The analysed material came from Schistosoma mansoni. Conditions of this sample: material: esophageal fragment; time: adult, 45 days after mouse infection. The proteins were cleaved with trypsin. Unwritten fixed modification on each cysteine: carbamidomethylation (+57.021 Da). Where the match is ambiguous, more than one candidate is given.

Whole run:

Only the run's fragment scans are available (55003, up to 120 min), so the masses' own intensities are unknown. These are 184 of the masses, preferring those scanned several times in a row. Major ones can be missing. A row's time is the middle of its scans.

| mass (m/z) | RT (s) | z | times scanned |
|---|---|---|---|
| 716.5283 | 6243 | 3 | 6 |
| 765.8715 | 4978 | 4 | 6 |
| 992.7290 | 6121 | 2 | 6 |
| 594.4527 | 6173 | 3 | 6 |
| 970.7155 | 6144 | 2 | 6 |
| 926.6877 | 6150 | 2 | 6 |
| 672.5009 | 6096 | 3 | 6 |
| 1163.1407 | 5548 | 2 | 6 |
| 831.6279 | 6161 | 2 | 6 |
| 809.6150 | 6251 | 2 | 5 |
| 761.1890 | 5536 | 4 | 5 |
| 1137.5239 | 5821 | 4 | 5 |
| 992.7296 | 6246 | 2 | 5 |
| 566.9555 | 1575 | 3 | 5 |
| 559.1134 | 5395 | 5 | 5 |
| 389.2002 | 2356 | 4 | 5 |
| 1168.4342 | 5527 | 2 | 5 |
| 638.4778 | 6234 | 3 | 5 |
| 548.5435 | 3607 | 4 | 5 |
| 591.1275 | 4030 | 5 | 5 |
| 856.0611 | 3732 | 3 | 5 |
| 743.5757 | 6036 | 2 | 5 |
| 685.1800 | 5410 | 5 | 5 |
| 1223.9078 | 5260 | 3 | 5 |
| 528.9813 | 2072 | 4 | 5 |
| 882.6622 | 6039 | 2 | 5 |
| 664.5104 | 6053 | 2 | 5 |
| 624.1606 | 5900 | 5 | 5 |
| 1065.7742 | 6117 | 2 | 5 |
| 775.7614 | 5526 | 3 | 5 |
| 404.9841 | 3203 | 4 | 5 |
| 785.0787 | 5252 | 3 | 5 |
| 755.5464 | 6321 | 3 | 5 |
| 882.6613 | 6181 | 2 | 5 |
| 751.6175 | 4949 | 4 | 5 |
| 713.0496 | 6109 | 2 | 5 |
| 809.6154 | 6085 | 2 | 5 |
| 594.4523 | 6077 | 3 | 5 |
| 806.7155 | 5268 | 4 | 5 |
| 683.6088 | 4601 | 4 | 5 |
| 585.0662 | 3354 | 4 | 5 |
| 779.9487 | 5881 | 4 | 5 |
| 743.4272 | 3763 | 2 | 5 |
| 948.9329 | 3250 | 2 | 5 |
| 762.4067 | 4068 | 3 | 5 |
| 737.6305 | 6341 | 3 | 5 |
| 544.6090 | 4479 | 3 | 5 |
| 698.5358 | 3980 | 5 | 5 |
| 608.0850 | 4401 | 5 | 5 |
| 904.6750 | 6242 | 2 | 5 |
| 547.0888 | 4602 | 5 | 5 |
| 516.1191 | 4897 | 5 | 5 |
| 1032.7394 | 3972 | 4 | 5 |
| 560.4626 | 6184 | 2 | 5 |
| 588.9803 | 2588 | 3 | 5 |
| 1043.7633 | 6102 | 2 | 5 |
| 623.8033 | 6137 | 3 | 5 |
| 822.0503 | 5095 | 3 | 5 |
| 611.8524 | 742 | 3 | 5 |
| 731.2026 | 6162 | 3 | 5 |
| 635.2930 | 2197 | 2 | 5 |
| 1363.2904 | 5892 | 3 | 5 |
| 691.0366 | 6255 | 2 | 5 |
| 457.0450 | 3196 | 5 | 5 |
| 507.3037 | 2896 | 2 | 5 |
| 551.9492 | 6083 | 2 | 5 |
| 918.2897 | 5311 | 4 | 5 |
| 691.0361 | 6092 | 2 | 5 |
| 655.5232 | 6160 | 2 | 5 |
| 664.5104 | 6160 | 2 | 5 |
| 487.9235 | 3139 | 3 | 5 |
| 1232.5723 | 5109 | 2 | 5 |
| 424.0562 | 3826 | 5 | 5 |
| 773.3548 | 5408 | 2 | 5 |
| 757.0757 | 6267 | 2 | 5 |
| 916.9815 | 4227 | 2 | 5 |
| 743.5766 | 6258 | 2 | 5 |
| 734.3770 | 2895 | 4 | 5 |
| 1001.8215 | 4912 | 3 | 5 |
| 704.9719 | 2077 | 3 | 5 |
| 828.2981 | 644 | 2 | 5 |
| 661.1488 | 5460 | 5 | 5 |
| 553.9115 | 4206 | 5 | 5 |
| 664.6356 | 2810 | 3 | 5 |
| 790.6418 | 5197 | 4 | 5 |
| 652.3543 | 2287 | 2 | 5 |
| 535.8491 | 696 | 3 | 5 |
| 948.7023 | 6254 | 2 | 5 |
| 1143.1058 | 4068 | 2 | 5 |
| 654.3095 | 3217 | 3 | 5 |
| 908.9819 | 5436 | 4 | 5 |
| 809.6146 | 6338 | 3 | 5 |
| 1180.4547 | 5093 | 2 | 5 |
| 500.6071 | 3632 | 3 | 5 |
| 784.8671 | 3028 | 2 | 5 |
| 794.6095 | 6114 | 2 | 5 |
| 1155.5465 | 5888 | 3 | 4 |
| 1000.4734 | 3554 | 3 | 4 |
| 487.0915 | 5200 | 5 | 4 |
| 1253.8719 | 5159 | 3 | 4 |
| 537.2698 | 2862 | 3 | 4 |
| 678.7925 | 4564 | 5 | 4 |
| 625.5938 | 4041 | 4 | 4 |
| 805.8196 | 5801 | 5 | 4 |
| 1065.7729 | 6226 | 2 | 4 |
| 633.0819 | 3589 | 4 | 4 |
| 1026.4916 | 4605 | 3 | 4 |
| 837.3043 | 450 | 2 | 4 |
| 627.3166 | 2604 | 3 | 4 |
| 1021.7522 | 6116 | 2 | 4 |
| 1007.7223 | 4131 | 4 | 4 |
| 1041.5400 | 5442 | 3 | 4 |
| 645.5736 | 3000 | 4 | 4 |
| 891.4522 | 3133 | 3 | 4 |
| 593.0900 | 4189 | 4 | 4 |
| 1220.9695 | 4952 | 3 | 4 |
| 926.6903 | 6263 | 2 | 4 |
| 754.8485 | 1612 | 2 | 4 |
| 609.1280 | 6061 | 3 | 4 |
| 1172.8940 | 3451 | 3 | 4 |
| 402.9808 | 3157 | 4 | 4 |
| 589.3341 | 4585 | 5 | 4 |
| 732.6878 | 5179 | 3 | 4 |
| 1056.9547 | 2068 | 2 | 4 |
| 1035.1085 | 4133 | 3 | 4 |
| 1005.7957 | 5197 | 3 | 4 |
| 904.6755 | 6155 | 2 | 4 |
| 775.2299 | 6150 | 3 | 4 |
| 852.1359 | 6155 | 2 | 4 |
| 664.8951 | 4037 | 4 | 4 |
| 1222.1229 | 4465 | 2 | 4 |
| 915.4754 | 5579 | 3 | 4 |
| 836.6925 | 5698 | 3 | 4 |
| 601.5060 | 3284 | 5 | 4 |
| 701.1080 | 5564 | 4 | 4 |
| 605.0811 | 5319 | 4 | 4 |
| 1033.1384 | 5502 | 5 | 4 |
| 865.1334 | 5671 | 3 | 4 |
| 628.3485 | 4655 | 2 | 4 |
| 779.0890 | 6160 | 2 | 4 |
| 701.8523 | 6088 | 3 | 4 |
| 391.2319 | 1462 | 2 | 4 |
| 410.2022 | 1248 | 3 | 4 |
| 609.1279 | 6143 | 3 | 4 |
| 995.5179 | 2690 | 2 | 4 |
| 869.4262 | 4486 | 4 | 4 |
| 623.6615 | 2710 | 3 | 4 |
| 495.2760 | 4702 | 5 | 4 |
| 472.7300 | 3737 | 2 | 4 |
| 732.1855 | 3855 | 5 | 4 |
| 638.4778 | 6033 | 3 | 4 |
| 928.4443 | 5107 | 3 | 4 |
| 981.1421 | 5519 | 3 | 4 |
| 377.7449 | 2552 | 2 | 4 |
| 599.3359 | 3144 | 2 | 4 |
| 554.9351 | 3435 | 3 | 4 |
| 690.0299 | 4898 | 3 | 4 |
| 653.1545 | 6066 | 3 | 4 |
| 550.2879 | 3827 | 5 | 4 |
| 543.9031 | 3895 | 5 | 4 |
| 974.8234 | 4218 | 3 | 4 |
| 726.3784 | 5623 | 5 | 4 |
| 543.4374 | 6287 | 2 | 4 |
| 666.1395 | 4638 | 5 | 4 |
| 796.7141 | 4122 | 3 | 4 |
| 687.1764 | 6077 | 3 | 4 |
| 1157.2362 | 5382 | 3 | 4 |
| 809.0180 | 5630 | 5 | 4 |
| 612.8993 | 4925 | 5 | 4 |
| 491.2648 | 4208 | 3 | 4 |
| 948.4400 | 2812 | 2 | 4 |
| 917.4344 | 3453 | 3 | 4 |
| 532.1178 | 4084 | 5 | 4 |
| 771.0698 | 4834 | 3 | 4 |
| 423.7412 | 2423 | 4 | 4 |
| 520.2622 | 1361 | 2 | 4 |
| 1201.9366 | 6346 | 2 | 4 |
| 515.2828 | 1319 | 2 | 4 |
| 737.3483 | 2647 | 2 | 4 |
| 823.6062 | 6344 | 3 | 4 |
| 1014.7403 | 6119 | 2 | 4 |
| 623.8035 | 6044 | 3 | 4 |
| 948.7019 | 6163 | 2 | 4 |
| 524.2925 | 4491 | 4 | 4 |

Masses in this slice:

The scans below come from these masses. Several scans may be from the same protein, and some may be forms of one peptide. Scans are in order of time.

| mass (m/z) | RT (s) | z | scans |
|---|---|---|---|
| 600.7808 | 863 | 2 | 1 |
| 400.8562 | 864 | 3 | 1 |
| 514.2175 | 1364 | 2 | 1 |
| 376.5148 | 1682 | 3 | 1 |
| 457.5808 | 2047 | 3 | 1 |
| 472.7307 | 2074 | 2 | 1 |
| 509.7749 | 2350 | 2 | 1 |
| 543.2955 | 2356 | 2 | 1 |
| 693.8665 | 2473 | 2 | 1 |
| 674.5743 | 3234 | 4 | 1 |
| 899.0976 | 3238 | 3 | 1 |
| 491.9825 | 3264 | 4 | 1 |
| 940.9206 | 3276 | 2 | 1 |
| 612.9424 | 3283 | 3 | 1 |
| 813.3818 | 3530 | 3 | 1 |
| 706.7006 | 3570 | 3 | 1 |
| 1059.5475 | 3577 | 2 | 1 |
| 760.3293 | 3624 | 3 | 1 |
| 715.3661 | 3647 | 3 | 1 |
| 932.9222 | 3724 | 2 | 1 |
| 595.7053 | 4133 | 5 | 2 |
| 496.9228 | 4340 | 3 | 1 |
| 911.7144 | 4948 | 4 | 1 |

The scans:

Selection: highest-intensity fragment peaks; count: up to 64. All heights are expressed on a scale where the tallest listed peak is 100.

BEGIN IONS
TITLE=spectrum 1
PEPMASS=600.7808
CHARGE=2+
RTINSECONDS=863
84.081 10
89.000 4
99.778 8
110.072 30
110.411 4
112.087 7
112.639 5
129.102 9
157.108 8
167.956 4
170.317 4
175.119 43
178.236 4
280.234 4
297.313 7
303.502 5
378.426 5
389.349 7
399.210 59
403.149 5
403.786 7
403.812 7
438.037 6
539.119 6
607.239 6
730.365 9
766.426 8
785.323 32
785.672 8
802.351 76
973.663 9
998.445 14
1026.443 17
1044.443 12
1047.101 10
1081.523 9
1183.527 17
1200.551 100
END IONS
Matched peaks:
immonium H	110.072
immonium R-NH3	112.087
y1-H2O	157.108
y1	175.119
y3	399.210
b6-NH3	785.323
b6	802.351
a8	998.445
b8	1026.443
y8	1044.443
p	1200.551
Best hit: RQCLEDSHR
Conf.: 0.90

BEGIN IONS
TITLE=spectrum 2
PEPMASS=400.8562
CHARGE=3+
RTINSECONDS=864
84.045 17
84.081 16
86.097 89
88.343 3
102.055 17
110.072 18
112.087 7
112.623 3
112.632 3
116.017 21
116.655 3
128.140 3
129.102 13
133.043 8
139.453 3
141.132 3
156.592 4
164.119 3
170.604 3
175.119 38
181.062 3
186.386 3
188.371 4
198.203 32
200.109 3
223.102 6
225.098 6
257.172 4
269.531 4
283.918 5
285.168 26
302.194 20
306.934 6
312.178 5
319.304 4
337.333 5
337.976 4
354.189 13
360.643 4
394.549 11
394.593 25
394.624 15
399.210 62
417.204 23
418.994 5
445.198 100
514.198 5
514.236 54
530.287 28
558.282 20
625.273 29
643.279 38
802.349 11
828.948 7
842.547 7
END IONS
The same neutral mass as scan 1, in a different charge state and at about the same time. Shared peaks include that scan's b6, y1 and y3.
Matched peaks:
immonium E-H2O	84.045
immonium L/I	86.097
immonium E	102.055
immonium H	110.072
immonium R-NH3	112.087
immonium C(cam)	133.043
y2++	156.592
y1	175.119
y3++	200.109
b3++	223.102
internal SH	225.098
a2	257.172
b2	285.168
y2	312.178
y3	399.210
a3	417.204
b3	445.198
y4	514.236
a4	530.287
b4	558.282
y5-H2O	625.273
y5	643.279
b6	802.349
Best hit: RQCLEDSHR
Conf.: 0.99

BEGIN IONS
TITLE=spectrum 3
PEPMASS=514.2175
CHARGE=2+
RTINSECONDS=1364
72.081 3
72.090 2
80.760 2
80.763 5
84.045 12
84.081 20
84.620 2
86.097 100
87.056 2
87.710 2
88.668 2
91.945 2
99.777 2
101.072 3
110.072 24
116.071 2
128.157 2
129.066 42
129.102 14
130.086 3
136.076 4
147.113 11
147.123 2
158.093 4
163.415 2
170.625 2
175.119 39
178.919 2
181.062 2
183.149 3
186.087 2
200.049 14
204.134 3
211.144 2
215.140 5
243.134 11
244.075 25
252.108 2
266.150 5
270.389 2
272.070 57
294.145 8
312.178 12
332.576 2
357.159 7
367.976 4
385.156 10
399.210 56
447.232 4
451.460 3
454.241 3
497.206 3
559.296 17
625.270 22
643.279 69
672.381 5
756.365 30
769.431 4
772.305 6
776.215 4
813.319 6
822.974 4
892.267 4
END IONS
Relative to scan 2, this peptide measures about 173.13 Da lighter. The peaks in common include scan 2's y1, y2, y3 and y5. Moved by the same mass: that scan's b3 to 272.070 (b2 here), b4 to 385.156 (b3 here).
Matched peaks:
a1	84.045
immonium L/I	86.097
immonium Q	101.072
immonium H	110.072
y1-NH3	158.093
y1	175.119
internal LE-CO	215.140
internal LE	243.134
a2	244.075
b2	272.070
y2	312.178
a3	357.159
b3	385.156
y3	399.210
y4-NH3	497.206
y5-H2O	625.270
y5	643.279
y6	756.365
Best hit: [-17.0265]-QCLEDSHR
Conf.: 0.99

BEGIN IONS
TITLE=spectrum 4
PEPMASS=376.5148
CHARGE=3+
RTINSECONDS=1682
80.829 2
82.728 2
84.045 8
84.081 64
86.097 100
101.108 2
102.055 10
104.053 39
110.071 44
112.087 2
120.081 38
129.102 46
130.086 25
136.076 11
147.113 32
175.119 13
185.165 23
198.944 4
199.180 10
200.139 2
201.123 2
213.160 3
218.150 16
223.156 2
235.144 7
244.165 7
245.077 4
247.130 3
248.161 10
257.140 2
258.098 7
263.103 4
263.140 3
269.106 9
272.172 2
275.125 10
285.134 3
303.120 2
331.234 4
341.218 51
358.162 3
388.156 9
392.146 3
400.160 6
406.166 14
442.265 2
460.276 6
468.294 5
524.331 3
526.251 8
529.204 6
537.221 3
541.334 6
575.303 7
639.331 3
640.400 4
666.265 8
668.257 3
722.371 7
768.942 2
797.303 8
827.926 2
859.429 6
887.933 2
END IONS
Matched peaks:
immonium E-H2O	84.045
immonium K-NH3	84.081
immonium L/I	86.097
immonium K	101.108
immonium E	102.055
immonium M	104.053
immonium H	110.071
immonium F	120.081
y1-H2O	129.102
y1-NH3	130.086
y1	147.113
y2-H2O	200.139
y2-NH3	201.123
y2	218.150
internal DE	245.077
internal HH-CO	247.130
internal HF-CO	257.140
internal FD	263.103
b2	269.106
internal HH	275.125
internal HF	285.134
y3	331.234
internal DEL	358.162
b3-H2O	388.156
internal FDE	392.146
internal HFD	400.160
b3	406.166
y4-H2O	442.265
y4	460.276
internal HFDE	529.204
internal HHFD	537.221
y5	575.303
b5	668.257
y6	722.371
b6	797.303
y7	859.429
Best hit: MHHFDELAK
Conf.: 0.99

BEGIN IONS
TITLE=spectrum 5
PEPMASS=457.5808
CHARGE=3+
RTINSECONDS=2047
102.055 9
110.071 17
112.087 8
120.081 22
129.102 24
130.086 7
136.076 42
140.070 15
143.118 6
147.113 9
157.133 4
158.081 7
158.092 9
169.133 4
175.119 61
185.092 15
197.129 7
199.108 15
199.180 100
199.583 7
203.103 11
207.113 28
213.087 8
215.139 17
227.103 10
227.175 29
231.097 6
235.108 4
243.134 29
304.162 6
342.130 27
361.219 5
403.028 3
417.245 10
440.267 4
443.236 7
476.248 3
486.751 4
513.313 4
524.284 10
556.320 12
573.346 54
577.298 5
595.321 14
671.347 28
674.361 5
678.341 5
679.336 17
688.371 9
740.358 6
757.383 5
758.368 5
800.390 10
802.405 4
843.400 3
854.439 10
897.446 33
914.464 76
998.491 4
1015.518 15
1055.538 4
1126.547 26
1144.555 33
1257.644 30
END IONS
Matched peaks:
immonium E	102.055
immonium R-NH3	112.087
y1-NH3	158.092
y1	175.119
internal TP	199.108
a2	199.180
internal ET-CO	203.103
internal ET-H2O	213.087
internal LE-CO	215.139
internal PE	227.103
b2	227.175
internal ET	231.097
internal LE	243.134
y2	304.162
internal PED	342.130
y3-NH3	443.236
y4-NH3	556.320
y4	573.346
y5-NH3	671.347
y5	688.371
internal PEDIRE	740.358
y6-NH3	800.390
y7-NH3	897.446
y7	914.464
y8-NH3	998.491
y8	1015.518
y9-H2O	1126.547
y9	1144.555
y10	1257.644
Best hit: ILETPEDIRER
Conf.: 0.99

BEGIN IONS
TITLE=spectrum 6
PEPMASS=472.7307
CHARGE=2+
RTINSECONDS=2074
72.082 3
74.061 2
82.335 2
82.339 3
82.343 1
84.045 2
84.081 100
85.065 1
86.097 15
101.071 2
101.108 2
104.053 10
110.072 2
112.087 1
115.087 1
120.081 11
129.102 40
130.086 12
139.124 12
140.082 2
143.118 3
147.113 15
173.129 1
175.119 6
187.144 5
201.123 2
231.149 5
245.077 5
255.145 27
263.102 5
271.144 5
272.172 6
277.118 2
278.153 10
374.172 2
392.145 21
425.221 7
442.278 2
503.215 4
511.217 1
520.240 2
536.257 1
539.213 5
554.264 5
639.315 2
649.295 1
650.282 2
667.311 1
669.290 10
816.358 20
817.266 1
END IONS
Matched peaks:
immonium E-H2O	84.045
immonium K-NH3	84.081
a1	101.108
immonium M	104.053
immonium F	120.081
y1-H2O	129.102
y1-NH3	130.086
y1	147.113
y2	278.153
b3-NH3	374.172
internal FDE	392.145
y3	425.221
b4-NH3	503.215
b4	520.240
y4-H2O	536.257
internal FDEF	539.213
y4	554.264
a5	639.315
b5-H2O	649.295
b5-NH3	650.282
b5	667.311
y5	669.290
y6	816.358
Best hit: KFDEFMK
Conf.: 0.99

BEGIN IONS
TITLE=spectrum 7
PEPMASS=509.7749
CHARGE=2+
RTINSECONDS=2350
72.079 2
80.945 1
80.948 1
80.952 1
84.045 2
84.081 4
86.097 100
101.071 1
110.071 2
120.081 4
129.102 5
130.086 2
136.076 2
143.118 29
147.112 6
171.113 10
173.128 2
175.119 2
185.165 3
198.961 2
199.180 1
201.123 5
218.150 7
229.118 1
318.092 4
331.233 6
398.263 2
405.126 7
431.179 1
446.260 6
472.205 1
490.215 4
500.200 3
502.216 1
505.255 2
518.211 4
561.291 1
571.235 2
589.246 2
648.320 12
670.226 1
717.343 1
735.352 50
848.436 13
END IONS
Matched peaks:
immonium K-NH3	84.081
immonium L/I	86.097
y1-H2O	129.102
y1-NH3	130.086
a2	143.118
y1	147.112
b2	171.113
y2-NH3	201.123
y2	218.150
internal DL	229.118
internal SDD	318.092
y3	331.233
internal SSDD	405.126
internal SDDL	431.179
y4	446.260
y5	561.291
y6	648.320
y7-H2O	717.343
y7	735.352
y8	848.436
Best hit: GLISSDDLAK
Conf.: 0.99

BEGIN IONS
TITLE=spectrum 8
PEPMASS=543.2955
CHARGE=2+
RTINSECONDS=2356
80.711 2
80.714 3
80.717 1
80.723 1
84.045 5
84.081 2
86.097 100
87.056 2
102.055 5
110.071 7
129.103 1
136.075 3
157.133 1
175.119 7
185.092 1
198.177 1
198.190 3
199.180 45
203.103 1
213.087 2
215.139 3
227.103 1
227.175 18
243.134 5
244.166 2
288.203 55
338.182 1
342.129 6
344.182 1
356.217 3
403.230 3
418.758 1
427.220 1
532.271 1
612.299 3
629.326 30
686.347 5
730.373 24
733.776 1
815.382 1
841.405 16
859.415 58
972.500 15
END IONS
Against scan 5, this peptide measures about 285.14 Da lighter. Shared peaks include scan 5's b2 and y1. Shifted by that mass: scan 5's y4 to 288.203 (y2 here), y5 to 403.230 (y3 here), y7 to 629.326 (y5 here), y8 to 730.373 (y6 here), y9 to 859.415 (y7 here).
Matched peaks:
immonium E-H2O	84.045
immonium L/I	86.097
immonium E	102.055
y1	175.119
a2	199.180
internal LE-CO	215.139
internal PE	227.103
b2	227.175
internal LE	243.134
y2	288.203
internal PED	342.129
internal LET	344.182
b3	356.217
y3	403.230
y4	532.271
y5-NH3	612.299
y5	629.326
y6	730.373
y7-H2O	841.405
y7	859.415
y8	972.500
Best hit: ILETPEDIR
Conf.: 0.99

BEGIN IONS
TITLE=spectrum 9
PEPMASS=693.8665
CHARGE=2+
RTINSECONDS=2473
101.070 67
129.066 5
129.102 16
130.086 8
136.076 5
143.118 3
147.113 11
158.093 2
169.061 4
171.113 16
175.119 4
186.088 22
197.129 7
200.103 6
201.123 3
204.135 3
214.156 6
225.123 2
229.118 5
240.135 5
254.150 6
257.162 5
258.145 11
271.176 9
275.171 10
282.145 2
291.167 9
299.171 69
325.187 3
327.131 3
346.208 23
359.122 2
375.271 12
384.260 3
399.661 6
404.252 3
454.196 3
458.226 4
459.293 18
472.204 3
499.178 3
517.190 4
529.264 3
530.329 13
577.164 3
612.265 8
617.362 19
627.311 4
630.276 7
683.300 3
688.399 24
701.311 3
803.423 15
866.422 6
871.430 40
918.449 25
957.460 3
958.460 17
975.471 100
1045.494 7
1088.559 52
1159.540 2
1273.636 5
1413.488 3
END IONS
Matched peaks:
immonium Q	101.070
y1-H2O	129.102
y1-NH3	130.086
a2	143.118
y1	147.113
internal GQ-CO	158.093
b2	171.113
internal GQ	186.088
internal AQ	200.103
y2-H2O	257.162
y2-NH3	258.145
a3	271.176
y2	275.171
b3-NH3	282.145
b3	299.171
y3	346.208
internal GDDA	359.122
y4	459.293
y5	530.329
y6	617.362
y7	688.399
y8	803.423
y9	918.449
y10-H2O	957.460
y10	975.471
y11	1088.559
y13	1273.636
Best hit: IGQLGDDASALAQK
Conf.: 0.99
Likely co-fragmented peptide: IDNSSPFTTSYR, charge 2, m/z 694.33; its peaks: y1 175.119, b2 229.118, y5 627.311, y7 871.430, y8 958.460, y9 1045.494, y10 1159.540

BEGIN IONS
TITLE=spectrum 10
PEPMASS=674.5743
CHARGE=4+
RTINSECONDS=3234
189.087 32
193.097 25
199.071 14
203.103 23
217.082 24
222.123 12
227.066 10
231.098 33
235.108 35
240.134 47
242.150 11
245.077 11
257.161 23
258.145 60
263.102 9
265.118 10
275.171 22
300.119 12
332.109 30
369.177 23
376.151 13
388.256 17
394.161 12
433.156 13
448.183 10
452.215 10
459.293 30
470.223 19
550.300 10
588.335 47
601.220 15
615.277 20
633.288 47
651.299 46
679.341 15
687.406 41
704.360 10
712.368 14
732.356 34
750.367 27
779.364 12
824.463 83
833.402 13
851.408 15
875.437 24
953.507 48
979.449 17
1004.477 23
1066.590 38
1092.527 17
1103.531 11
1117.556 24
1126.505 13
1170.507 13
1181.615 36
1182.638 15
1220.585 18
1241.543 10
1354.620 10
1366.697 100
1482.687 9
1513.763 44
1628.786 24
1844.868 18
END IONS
Matched peaks:
internal TS	189.087
internal SE-H2O	199.071
internal ET-CO	203.103
internal SE	217.082
internal ED-H2O	227.066
internal ET	231.098
internal DF-CO	235.108
b2-H2O	240.134
internal LQ	242.150
internal ED	245.077
y2-H2O	257.161
b2	258.145
internal DF	263.102
internal TY	265.118
y2	275.171
internal SED	332.109
b3-H2O	369.177
internal ETY-H2O	376.151
y3	388.256
internal ETY	394.161
internal TSED	433.156
internal DFGQ	448.183
y4	459.293
b4-H2O	470.223
y5	588.335
b5-H2O	633.288
b5	651.299
y6	687.406
b6-H2O	732.356
b6	750.367
y7	824.463
b7-H2O	833.402
b7	851.408
y8	953.507
y9	1066.590
y10	1181.615
y12	1366.697
y13	1513.763
y14	1628.786
y16	1844.868
Best hit: EKETYVTSEDFGQDLEHVEALQK
Conf.: 0.99

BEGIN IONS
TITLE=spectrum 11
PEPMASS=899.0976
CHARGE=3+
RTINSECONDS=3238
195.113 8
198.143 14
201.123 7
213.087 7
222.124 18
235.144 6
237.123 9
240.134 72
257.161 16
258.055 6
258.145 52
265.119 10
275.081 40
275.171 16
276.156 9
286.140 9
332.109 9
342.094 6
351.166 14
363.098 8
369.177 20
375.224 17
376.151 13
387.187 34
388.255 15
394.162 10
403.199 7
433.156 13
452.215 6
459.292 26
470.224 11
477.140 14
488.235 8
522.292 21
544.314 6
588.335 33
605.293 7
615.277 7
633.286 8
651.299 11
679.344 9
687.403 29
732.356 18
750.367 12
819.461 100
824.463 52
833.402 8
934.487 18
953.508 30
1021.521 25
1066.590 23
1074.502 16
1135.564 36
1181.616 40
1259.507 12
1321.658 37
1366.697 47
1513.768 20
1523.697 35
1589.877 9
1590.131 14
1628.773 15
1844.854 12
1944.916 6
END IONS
The same neutral mass as scan 10, in a different charge state and at about the same time. Shared peaks include scan 10's y6, y7, y8, y9, y10, y12, y13 and y16.
Matched peaks:
internal VT	201.123
internal TY-CO	237.123
b2-H2O	240.134
y2-H2O	257.161
b2	258.145
internal TY	265.119
y2	275.171
internal SED	332.109
b3-H2O	369.177
internal ETY-H2O	376.151
b3	387.187
y3	388.255
internal ETY	394.162
internal TSED	433.156
y4	459.292
b4-H2O	470.224
b4	488.235
y5	588.335
b5-H2O	633.286
b5	651.299
y6	687.403
b6-H2O	732.356
b6	750.367
y7	824.463
b7-H2O	833.402
y8	953.508
y9	1066.590
y10	1181.616
y12	1366.697
y13	1513.768
y16	1844.854
Best hit: EKETYVTSEDFGQDLEHVEALQK
Conf.: 0.99

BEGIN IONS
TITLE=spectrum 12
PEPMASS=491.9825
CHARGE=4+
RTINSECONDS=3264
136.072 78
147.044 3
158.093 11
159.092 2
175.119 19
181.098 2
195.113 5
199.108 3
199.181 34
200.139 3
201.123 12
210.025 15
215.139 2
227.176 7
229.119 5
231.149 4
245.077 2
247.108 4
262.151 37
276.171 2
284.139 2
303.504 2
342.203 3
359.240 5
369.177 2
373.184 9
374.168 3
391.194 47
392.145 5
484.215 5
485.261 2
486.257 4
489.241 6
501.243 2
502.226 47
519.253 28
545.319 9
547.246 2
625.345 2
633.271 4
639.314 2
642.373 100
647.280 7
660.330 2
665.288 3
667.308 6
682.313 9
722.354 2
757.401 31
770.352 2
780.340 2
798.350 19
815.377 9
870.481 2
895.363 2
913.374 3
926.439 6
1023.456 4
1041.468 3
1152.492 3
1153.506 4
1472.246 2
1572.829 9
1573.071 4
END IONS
Matched peaks:
y1-NH3	158.093
y1	175.119
y2	262.151
b2	276.171
b3-H2O	373.184
b3-NH3	374.168
b3	391.194
internal FDE	392.145
internal KDLE	486.257
y4-H2O	501.243
b4-H2O	502.226
y4	519.253
a5	639.314
y5-NH3	665.288
b5	667.308
y5	682.313
a6	770.352
b6-H2O	780.340
b6	798.350
b7	926.439
b8-H2O	1023.456
b8	1041.468
Best hit: KFDEFMKDLEYQESR
Conf.: 0.99
Likely co-fragmented peptide: LIDPWIAR, charge 2, m/z 492.29; its peaks: b2 227.176, b3 342.203, y3 359.240, y4 545.319, y5 642.373, y6 757.401, y7 870.481

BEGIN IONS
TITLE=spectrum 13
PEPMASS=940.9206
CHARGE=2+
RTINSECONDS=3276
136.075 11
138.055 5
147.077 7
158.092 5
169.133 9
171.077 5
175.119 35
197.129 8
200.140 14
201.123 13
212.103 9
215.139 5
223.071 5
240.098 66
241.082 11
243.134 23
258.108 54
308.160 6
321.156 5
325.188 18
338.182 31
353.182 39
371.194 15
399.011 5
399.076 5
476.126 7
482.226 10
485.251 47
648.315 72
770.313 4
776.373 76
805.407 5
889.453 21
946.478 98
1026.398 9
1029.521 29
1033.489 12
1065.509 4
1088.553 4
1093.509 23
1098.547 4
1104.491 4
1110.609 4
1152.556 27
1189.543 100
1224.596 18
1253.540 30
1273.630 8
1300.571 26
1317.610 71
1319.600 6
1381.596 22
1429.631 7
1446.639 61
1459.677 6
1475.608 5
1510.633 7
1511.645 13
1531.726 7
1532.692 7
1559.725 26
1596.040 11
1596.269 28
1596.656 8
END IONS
Matched peaks:
immonium Y	136.075
y1-NH3	158.092
y1	175.119
internal LE-CO	215.139
b2-H2O	240.098
b2-NH3	241.082
internal LE	243.134
b2	258.108
y2-NH3	321.156
y2	338.182
b3-H2O	353.182
b3	371.194
b4-H2O	482.226
y3	485.251
y4	648.315
b6-H2O	770.313
y5	776.373
y6	889.453
y7	946.478
y8-CH4SO	1029.521
y8	1093.509
y9-CH4SO	1189.543
y9	1253.540
y10-CH4SO	1317.610
y10	1381.596
y11-CH4SO	1446.639
y11	1510.633
y12-CH4SO	1559.725
Best hit: EQLEQCM[+15.9949]GLQYFYR
Conf.: 0.99

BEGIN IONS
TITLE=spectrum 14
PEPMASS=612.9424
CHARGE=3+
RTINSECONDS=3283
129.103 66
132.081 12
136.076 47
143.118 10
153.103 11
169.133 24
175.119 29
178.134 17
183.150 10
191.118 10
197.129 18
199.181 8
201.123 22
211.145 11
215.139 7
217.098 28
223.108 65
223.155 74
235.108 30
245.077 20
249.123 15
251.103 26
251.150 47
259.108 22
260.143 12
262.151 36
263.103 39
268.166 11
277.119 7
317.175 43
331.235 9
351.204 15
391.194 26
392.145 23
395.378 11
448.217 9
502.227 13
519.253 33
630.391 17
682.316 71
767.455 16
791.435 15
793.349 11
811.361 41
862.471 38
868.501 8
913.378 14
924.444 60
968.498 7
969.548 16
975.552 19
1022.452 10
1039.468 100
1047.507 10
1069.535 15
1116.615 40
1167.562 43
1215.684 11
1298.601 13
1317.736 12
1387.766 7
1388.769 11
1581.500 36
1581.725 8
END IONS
Compared with scan 12, this peptide measures about 128.10 Da lighter. The peaks in common include that scan's y1, y2, y4 and y5. Moved by the same mass: scan 12's b3 to 263.103 (b2 here), b8 to 913.378 (b7 here).
Matched peaks:
immonium Y	136.076
y1	175.119
a2	235.108
internal DE	245.077
internal EF-CO	249.123
internal EF-H2O	259.108
internal MK	260.143
y2	262.151
b2	263.103
internal EF	277.119
y3	391.194
b3	392.145
y4-NH3	502.227
y4	519.253
y5	682.316
y6-H2O	793.349
y6	811.361
b7	913.378
y7	924.444
y8-NH3	1022.452
y8	1039.468
y9	1167.562
y10	1298.601
Best hit: FDEFMKDLEYQESR
Conf.: 0.99
Likely co-fragmented peptide: HLPVATVFTTHATLLGR, charge 3, m/z 612.02; its peaks: b2 251.150, y6 630.391, y7 767.455, y8 868.501, y9 969.548, y10 1116.615, y11 1215.684, y13 1387.766

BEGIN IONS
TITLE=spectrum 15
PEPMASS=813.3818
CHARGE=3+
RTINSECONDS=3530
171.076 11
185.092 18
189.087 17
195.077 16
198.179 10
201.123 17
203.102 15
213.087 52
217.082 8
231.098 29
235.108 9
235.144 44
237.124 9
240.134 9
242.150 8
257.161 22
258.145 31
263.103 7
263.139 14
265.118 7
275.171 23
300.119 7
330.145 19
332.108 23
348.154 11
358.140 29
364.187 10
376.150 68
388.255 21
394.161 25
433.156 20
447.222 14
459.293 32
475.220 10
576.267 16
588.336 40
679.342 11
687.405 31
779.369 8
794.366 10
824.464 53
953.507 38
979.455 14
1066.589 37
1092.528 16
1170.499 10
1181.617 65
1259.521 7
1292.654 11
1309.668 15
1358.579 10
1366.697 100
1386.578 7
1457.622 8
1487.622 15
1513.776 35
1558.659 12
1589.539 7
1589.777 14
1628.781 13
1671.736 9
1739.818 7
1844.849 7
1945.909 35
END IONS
Against scan 10, this peptide measures about 257.14 Da lighter. Shared peaks include that scan's y6, y7, y8, y9, y10, y12, y13 and y14. Moved by the same mass: that scan's b5 to 394.161 (b3 here).
Matched peaks:
internal TS-H2O	171.076
internal TS	189.087
internal VT	201.123
a2	203.102
b2-H2O	213.087
internal SE	217.082
b2	231.098
internal DF-CO	235.108
internal YV-CO	235.144
internal TY-CO	237.124
internal LQ	242.150
y2-H2O	257.161
y2-NH3	258.145
internal DF	263.103
internal YV	263.139
internal TY	265.118
y2	275.171
internal SED	332.108
internal TYV	364.187
b3-H2O	376.150
y3	388.255
b3	394.161
internal TSED	433.156
y4	459.293
b4-H2O	475.220
b5-H2O	576.267
y5	588.336
y6	687.405
y7	824.464
y8	953.507
y9	1066.589
y10	1181.617
y11-NH3	1292.654
y11	1309.668
y12	1366.697
y13	1513.776
y14	1628.781
y15-H2O	1739.818
y17	1945.909
Best hit: ETYVTSEDFGQDLEHVEALQK
Conf.: 0.99

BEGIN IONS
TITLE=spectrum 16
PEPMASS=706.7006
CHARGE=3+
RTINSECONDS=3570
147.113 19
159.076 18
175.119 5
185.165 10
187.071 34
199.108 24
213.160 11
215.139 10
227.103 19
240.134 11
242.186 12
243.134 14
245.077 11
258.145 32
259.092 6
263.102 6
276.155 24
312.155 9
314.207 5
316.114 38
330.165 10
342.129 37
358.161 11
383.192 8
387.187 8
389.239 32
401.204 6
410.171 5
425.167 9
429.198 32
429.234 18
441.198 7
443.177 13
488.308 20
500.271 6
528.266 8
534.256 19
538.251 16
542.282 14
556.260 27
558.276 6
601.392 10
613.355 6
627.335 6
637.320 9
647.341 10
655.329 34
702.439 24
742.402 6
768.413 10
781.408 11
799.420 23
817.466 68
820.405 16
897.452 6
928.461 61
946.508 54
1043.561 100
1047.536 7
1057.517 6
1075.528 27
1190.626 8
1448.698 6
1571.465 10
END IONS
Matched peaks:
y1	147.113
a2	159.076
internal LV-CO	185.165
b2	187.071
internal PE-CO	199.108
internal LV	213.160
internal TL	215.139
internal PE	227.103
internal LK	242.186
internal EL	243.134
internal DE	245.077
y2-H2O	258.145
internal EE	259.092
y2	276.155
internal DTL-H2O	312.155
internal TLV	314.207
b3	316.114
internal DTL	330.165
internal PED	342.129
internal DEL	358.161
internal KEE	387.187
y3	389.239
a4	401.204
b4	429.198
internal DTLV	429.234
internal PEDT	443.177
y4	488.308
internal LKEE	500.271
internal KEEF	534.256
b5	542.282
internal PEDTL	556.260
y5	601.392
internal PEDTLV	655.329
y6	702.439
b7-H2O	781.408
b7	799.420
y7	817.466
b8	928.461
y8	946.508
y9	1043.561
a9	1047.536
b9-H2O	1057.517
b9	1075.528
y10	1190.626
Best hit: ADELLKEEFPEDTLVIEK
Conf.: 0.99

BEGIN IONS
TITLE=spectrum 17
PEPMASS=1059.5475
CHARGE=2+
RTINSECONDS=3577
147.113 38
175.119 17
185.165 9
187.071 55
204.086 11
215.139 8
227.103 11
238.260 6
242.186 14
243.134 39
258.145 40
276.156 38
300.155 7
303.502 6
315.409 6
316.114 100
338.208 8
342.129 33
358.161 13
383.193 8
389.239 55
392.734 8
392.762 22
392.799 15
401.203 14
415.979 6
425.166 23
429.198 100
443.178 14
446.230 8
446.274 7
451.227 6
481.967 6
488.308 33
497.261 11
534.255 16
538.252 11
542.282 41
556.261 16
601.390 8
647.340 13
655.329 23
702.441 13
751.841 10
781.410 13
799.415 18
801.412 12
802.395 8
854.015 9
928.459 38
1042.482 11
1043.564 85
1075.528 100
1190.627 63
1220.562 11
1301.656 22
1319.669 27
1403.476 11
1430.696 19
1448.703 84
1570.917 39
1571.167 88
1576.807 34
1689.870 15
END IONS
The same neutral mass as scan 16, at another charge and at about the same time. Shared peaks include scan 16's y1, y2, y3, y4, y5, y6, y9 and y10.
Matched peaks:
y1	147.113
b2	187.071
internal TL	215.139
internal PE	227.103
internal LK	242.186
internal EL	243.134
y2-H2O	258.145
y2	276.156
b3	316.114
internal PED	342.129
internal DEL	358.161
y3	389.239
a4	401.203
b4	429.198
internal PEDT	443.178
y4	488.308
internal KEEF	534.255
b5	542.282
internal PEDTL	556.261
y5	601.390
internal PEDTLV	655.329
y6	702.441
b7-H2O	781.410
b7	799.415
b8	928.459
y9	1043.564
b9	1075.528
y10	1190.627
y11-H2O	1301.656
y11	1319.669
y12-H2O	1430.696
y12	1448.703
y13	1576.807
y14	1689.870
Best hit: ADELLKEEFPEDTLVIEK
Conf.: 0.99

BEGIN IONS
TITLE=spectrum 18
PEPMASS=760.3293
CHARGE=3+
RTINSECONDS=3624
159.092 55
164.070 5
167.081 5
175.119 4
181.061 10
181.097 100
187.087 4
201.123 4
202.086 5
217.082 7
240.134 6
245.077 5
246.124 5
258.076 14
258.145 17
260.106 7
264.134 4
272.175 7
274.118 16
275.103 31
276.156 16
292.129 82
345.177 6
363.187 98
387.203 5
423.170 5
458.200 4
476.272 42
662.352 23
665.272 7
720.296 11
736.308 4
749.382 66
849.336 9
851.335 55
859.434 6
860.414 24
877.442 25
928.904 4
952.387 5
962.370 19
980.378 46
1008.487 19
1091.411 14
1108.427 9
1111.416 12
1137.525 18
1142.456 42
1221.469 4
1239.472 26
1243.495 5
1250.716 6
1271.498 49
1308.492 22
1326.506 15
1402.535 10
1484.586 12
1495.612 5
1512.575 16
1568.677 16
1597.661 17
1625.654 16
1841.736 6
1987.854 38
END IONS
Matched peaks:
immonium W	159.092
internal IS	201.123
internal SE	217.082
internal DE	245.077
y2-H2O	258.145
internal QM	260.106
a2	264.134
b2-H2O	274.118
b2-NH3	275.103
y2	276.156
b2	292.129
y3-H2O	345.177
y3	363.187
internal SWI	387.203
b3	423.170
internal DRDA	458.200
y4	476.272
y5	662.352
y6	749.382
y7-H2O	859.434
y7-NH3	860.414
y7	877.442
y15++	928.904
y8	1008.487
y9	1137.525
b9	1142.456
b10	1271.498
b11	1402.535
b12-H2O	1512.575
y16	1987.854
Best hit: YQMFDRDADEMQSWISEK
Conf.: 0.99

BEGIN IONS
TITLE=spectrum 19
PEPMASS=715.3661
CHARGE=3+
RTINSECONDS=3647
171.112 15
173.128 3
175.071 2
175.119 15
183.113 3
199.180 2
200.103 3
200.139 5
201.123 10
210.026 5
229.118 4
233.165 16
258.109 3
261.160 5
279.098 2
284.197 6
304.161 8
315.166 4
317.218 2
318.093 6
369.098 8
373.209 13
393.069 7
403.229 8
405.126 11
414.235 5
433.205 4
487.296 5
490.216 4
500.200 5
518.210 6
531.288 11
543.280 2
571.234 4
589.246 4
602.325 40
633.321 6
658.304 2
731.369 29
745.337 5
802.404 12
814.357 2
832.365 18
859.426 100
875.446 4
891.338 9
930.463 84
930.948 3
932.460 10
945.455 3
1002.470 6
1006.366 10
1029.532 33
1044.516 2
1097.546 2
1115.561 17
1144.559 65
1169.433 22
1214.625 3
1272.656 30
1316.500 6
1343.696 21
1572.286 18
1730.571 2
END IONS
Relative to scan 7, this peptide measures about 1125.54 Da heavier. Recurring here: that scan's b2. Shifted by that mass: that scan's y1 to 1272.656 (y12 here), y2 to 1343.696 (y13 here).
Matched peaks:
b2	171.112
internal IS-CO	173.128
internal SS	175.071
y1	175.119
internal IS-H2O	183.113
internal AQ	200.103
internal AK	200.139
internal IS	201.123
internal DL	229.118
internal GAE	258.109
b3	284.197
y2	304.161
internal AKD	315.166
internal SDD	318.093
y3	403.229
internal SSDD	405.126
internal AKDV	414.235
y4	531.288
y5	602.325
y6	731.369
y7	802.404
y8	859.426
y9	930.463
y18++	930.948
y10	1029.532
b11-H2O	1097.546
b11	1115.561
y11	1144.559
b12	1214.625
y12	1272.656
y13	1343.696
Best hit: GLISSDDLAKDVAGAEAQVER
Conf.: 0.99

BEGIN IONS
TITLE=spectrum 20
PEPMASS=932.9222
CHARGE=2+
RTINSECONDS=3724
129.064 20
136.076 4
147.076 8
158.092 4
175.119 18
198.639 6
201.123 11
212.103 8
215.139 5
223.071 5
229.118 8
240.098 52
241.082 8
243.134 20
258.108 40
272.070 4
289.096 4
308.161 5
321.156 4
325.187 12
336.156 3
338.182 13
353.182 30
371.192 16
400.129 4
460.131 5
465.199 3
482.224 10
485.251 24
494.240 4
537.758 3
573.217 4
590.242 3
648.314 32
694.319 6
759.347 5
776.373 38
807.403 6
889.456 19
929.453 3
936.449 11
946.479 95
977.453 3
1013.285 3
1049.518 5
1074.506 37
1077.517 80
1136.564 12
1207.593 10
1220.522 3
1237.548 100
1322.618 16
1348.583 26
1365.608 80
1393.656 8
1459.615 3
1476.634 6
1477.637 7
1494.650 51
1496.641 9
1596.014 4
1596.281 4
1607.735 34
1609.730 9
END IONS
Against scan 13, this peptide measures about 16.00 Da lighter. Recurring here: scan 13's b3, y1, y2, y3, y4, y5, y6 and y7. Moved by the same mass: scan 13's y8 to 1077.517, y9 to 1237.548, y10 to 1365.608, y11 to 1494.650.
Matched peaks:
immonium Y	136.076
y1-NH3	158.092
y1	175.119
internal LE-CO	215.139
b2-H2O	240.098
b2-NH3	241.082
internal LE	243.134
b2	258.108
internal QC	289.096
y2-NH3	321.156
y2	338.182
b3-H2O	353.182
b3	371.192
b4-H2O	482.224
y3	485.251
y4	648.314
y5-NH3	759.347
y5	776.373
y6	889.456
y7-NH3	929.453
y7	946.479
y8	1077.517
y9-NH3	1220.522
y9	1237.548
y10-NH3	1348.583
y10	1365.608
y11-H2O	1476.634
y11-NH3	1477.637
y11	1494.650
y12	1607.735
Best hit: EQLEQCMGLQYFYR
Conf.: 0.99

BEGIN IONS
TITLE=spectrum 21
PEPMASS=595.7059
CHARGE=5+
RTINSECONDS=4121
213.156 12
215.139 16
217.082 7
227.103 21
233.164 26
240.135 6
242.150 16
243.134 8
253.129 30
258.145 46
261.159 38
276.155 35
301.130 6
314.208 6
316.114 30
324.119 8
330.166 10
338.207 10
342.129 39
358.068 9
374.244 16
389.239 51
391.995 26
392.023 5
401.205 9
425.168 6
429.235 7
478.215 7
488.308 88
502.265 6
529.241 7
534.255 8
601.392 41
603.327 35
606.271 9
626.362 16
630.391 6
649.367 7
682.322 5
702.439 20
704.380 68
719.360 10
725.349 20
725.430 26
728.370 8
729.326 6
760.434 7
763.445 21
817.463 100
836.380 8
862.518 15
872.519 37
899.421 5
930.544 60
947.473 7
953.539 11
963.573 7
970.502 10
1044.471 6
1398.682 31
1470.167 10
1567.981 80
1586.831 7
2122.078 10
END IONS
Against scan 17, this peptide measures about 856.41 Da heavier. Shared peaks include scan 17's y2, y3, y4, y5 and y6. Moved by the same mass: scan 17's b5 to 1398.682 (b12 here).
Matched peaks:
y2-H2O	258.145
y2	276.155
internal TLV	314.208
b3	316.114
internal PED-H2O	324.119
internal DTL	330.166
internal PED	342.129
y3	389.239
internal DTLV	429.235
y4	488.308
internal DIYH	529.241
internal KEEF	534.255
y5	601.392
y6	702.439
b6	729.326
y7	817.463
b12	1398.682
Best hit: AEDIYHKADELLKEEFPEDTLVIEK
Conf.: 0.90

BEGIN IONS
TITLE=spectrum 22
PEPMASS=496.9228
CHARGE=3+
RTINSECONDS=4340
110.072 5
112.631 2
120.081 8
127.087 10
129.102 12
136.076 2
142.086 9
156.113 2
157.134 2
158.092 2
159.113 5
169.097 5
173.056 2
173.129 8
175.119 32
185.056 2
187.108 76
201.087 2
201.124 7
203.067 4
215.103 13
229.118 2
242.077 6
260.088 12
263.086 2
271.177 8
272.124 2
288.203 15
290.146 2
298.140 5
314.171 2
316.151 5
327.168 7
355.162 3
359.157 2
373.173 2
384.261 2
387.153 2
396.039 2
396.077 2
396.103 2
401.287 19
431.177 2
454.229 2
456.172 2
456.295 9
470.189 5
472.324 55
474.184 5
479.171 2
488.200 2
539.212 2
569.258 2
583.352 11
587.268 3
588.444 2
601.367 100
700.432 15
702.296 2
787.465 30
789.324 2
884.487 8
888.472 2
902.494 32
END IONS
Matched peaks:
y1-NH3	158.092
internal GD	173.056
internal SL-CO	173.129
y1	175.119
internal DS-H2O	185.056
a2	187.108
internal EA	201.087
internal SL	201.124
internal DS	203.067
b2	215.103
internal LD	229.118
internal GDS-H2O	242.077
internal GDS	260.088
y2-NH3	271.177
b3	272.124
y2	288.203
internal DSL-H2O	298.140
internal EAL	314.171
internal DSL	316.151
a4	359.157
internal GDSL	373.173
y3-NH3	384.261
b4	387.153
y3	401.287
internal DSLD	431.177
b5-H2O	456.172
y4	472.324
b5	474.184
b6-H2O	569.258
y5-H2O	583.352
b6	587.268
y5	601.367
y6	700.432
b7	702.296
y7	787.465
b8	789.324
y8-H2O	884.487
y8	902.494
Best hit: DVGDSLDSVEALIR
Conf.: 0.99

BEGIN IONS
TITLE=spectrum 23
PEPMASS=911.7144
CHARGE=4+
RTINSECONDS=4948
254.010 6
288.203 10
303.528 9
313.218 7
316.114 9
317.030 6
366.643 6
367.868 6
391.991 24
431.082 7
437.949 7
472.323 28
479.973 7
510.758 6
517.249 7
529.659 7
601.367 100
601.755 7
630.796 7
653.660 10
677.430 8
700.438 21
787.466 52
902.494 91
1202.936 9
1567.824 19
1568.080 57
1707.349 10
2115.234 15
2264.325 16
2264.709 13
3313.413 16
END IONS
Relative to scan 22, this peptide measures about 2155.08 Da heavier. Recurring here: scan 22's y2, y4, y5, y6, y7 and y8.
Matched peaks:
y2	288.203
b3	316.114
y4	472.323
y5	601.367
y6	700.438
y7	787.466
y8	902.494
Best hit: DAEQSESWIGKQEALLEIKDVGDSLDSVEALIR
Conf.: 0.60

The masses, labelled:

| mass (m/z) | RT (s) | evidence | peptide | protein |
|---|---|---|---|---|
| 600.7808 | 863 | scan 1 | RQCLEDSHR | Spectrin alpha chain (A0A5K4F8H0) |
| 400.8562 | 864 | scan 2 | RQCLEDSHR | Spectrin alpha chain (A0A5K4F8H0) |
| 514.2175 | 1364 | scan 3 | [-17.0265]-QCLEDSHR | Spectrin alpha chain (A0A5K4F8H0) |
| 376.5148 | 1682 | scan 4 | MHHFDELAK | Spectrin alpha chain (A0A5K4F8H0) |
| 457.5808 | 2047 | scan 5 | ILETPEDIRER | Spectrin alpha chain (A0A5K4F8H0) |
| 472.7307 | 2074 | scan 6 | KFDEFMK | Spectrin alpha chain (A0A5K4F8H0) |
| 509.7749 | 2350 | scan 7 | GLISSDDLAK | Spectrin alpha chain (A0A5K4F8H0) |
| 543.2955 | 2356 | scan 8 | ILETPEDIR | Spectrin alpha chain (A0A5K4F8H0) |
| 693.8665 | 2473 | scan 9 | IGQLGDDASALAQK | Spectrin alpha chain (A0A5K4F8H0) |
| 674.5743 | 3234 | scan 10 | EKETYVTSEDFGQDLEHVEALQK | Spectrin alpha chain (A0A5K4F8H0) |
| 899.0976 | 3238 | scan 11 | EKETYVTSEDFGQDLEHVEALQK | Spectrin alpha chain (A0A5K4F8H0) |
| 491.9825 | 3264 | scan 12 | KFDEFMKDLEYQESR | Spectrin alpha chain (A0A5K4F8H0) |
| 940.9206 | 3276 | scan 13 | EQLEQCM[+15.9949]GLQYFYR | Spectrin alpha chain (A0A5K4F8H0) |
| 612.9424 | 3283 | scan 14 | FDEFMKDLEYQESR | Spectrin alpha chain (A0A5K4F8H0) |
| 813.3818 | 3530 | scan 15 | ETYVTSEDFGQDLEHVEALQK | Spectrin alpha chain (A0A5K4F8H0) |
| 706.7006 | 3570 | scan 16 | ADELLKEEFPEDTLVIEK | Spectrin alpha chain (A0A5K4F8H0) |
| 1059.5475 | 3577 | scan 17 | ADELLKEEFPEDTLVIEK | Spectrin alpha chain (A0A5K4F8H0) |
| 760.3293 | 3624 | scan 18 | YQMFDRDADEMQSWISEK | Spectrin alpha chain (A0A5K4F8H0) |
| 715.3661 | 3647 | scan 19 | GLISSDDLAKDVAGAEAQVER | Spectrin alpha chain (A0A5K4F8H0) |
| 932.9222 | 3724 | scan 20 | EQLEQCMGLQYFYR | Spectrin alpha chain (A0A5K4F8H0) |
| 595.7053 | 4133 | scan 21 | AEDIYHKADELLKEEFPEDTLVIEK | Spectrin alpha chain (A0A5K4F8H0) |
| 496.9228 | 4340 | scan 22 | DVGDSLDSVEALIR | Spectrin alpha chain (A0A5K4F8H0) |
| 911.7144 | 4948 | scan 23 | DAEQSESWIGKQEALLEIKDVGDSLDSVEALIR (uncertain) | Spectrin alpha chain (A0A5K4F8H0), if the peptide is right |

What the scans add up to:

- Scans 1, 2, 3, 4, 5, 6, 7, 8, 9, 10, 11, 12, 13, 14, 15, 16, 17, 18, 19, 20, 21 and 22: 18 peptides of Spectrin alpha chain (A0A5K4F8H0). These scans cover residues 10-20, 169-231, 313-326, 384-404, 463-476, 496-509, 525-533 and 568-594 of its 2413 residues. Scan 23 may belong here too.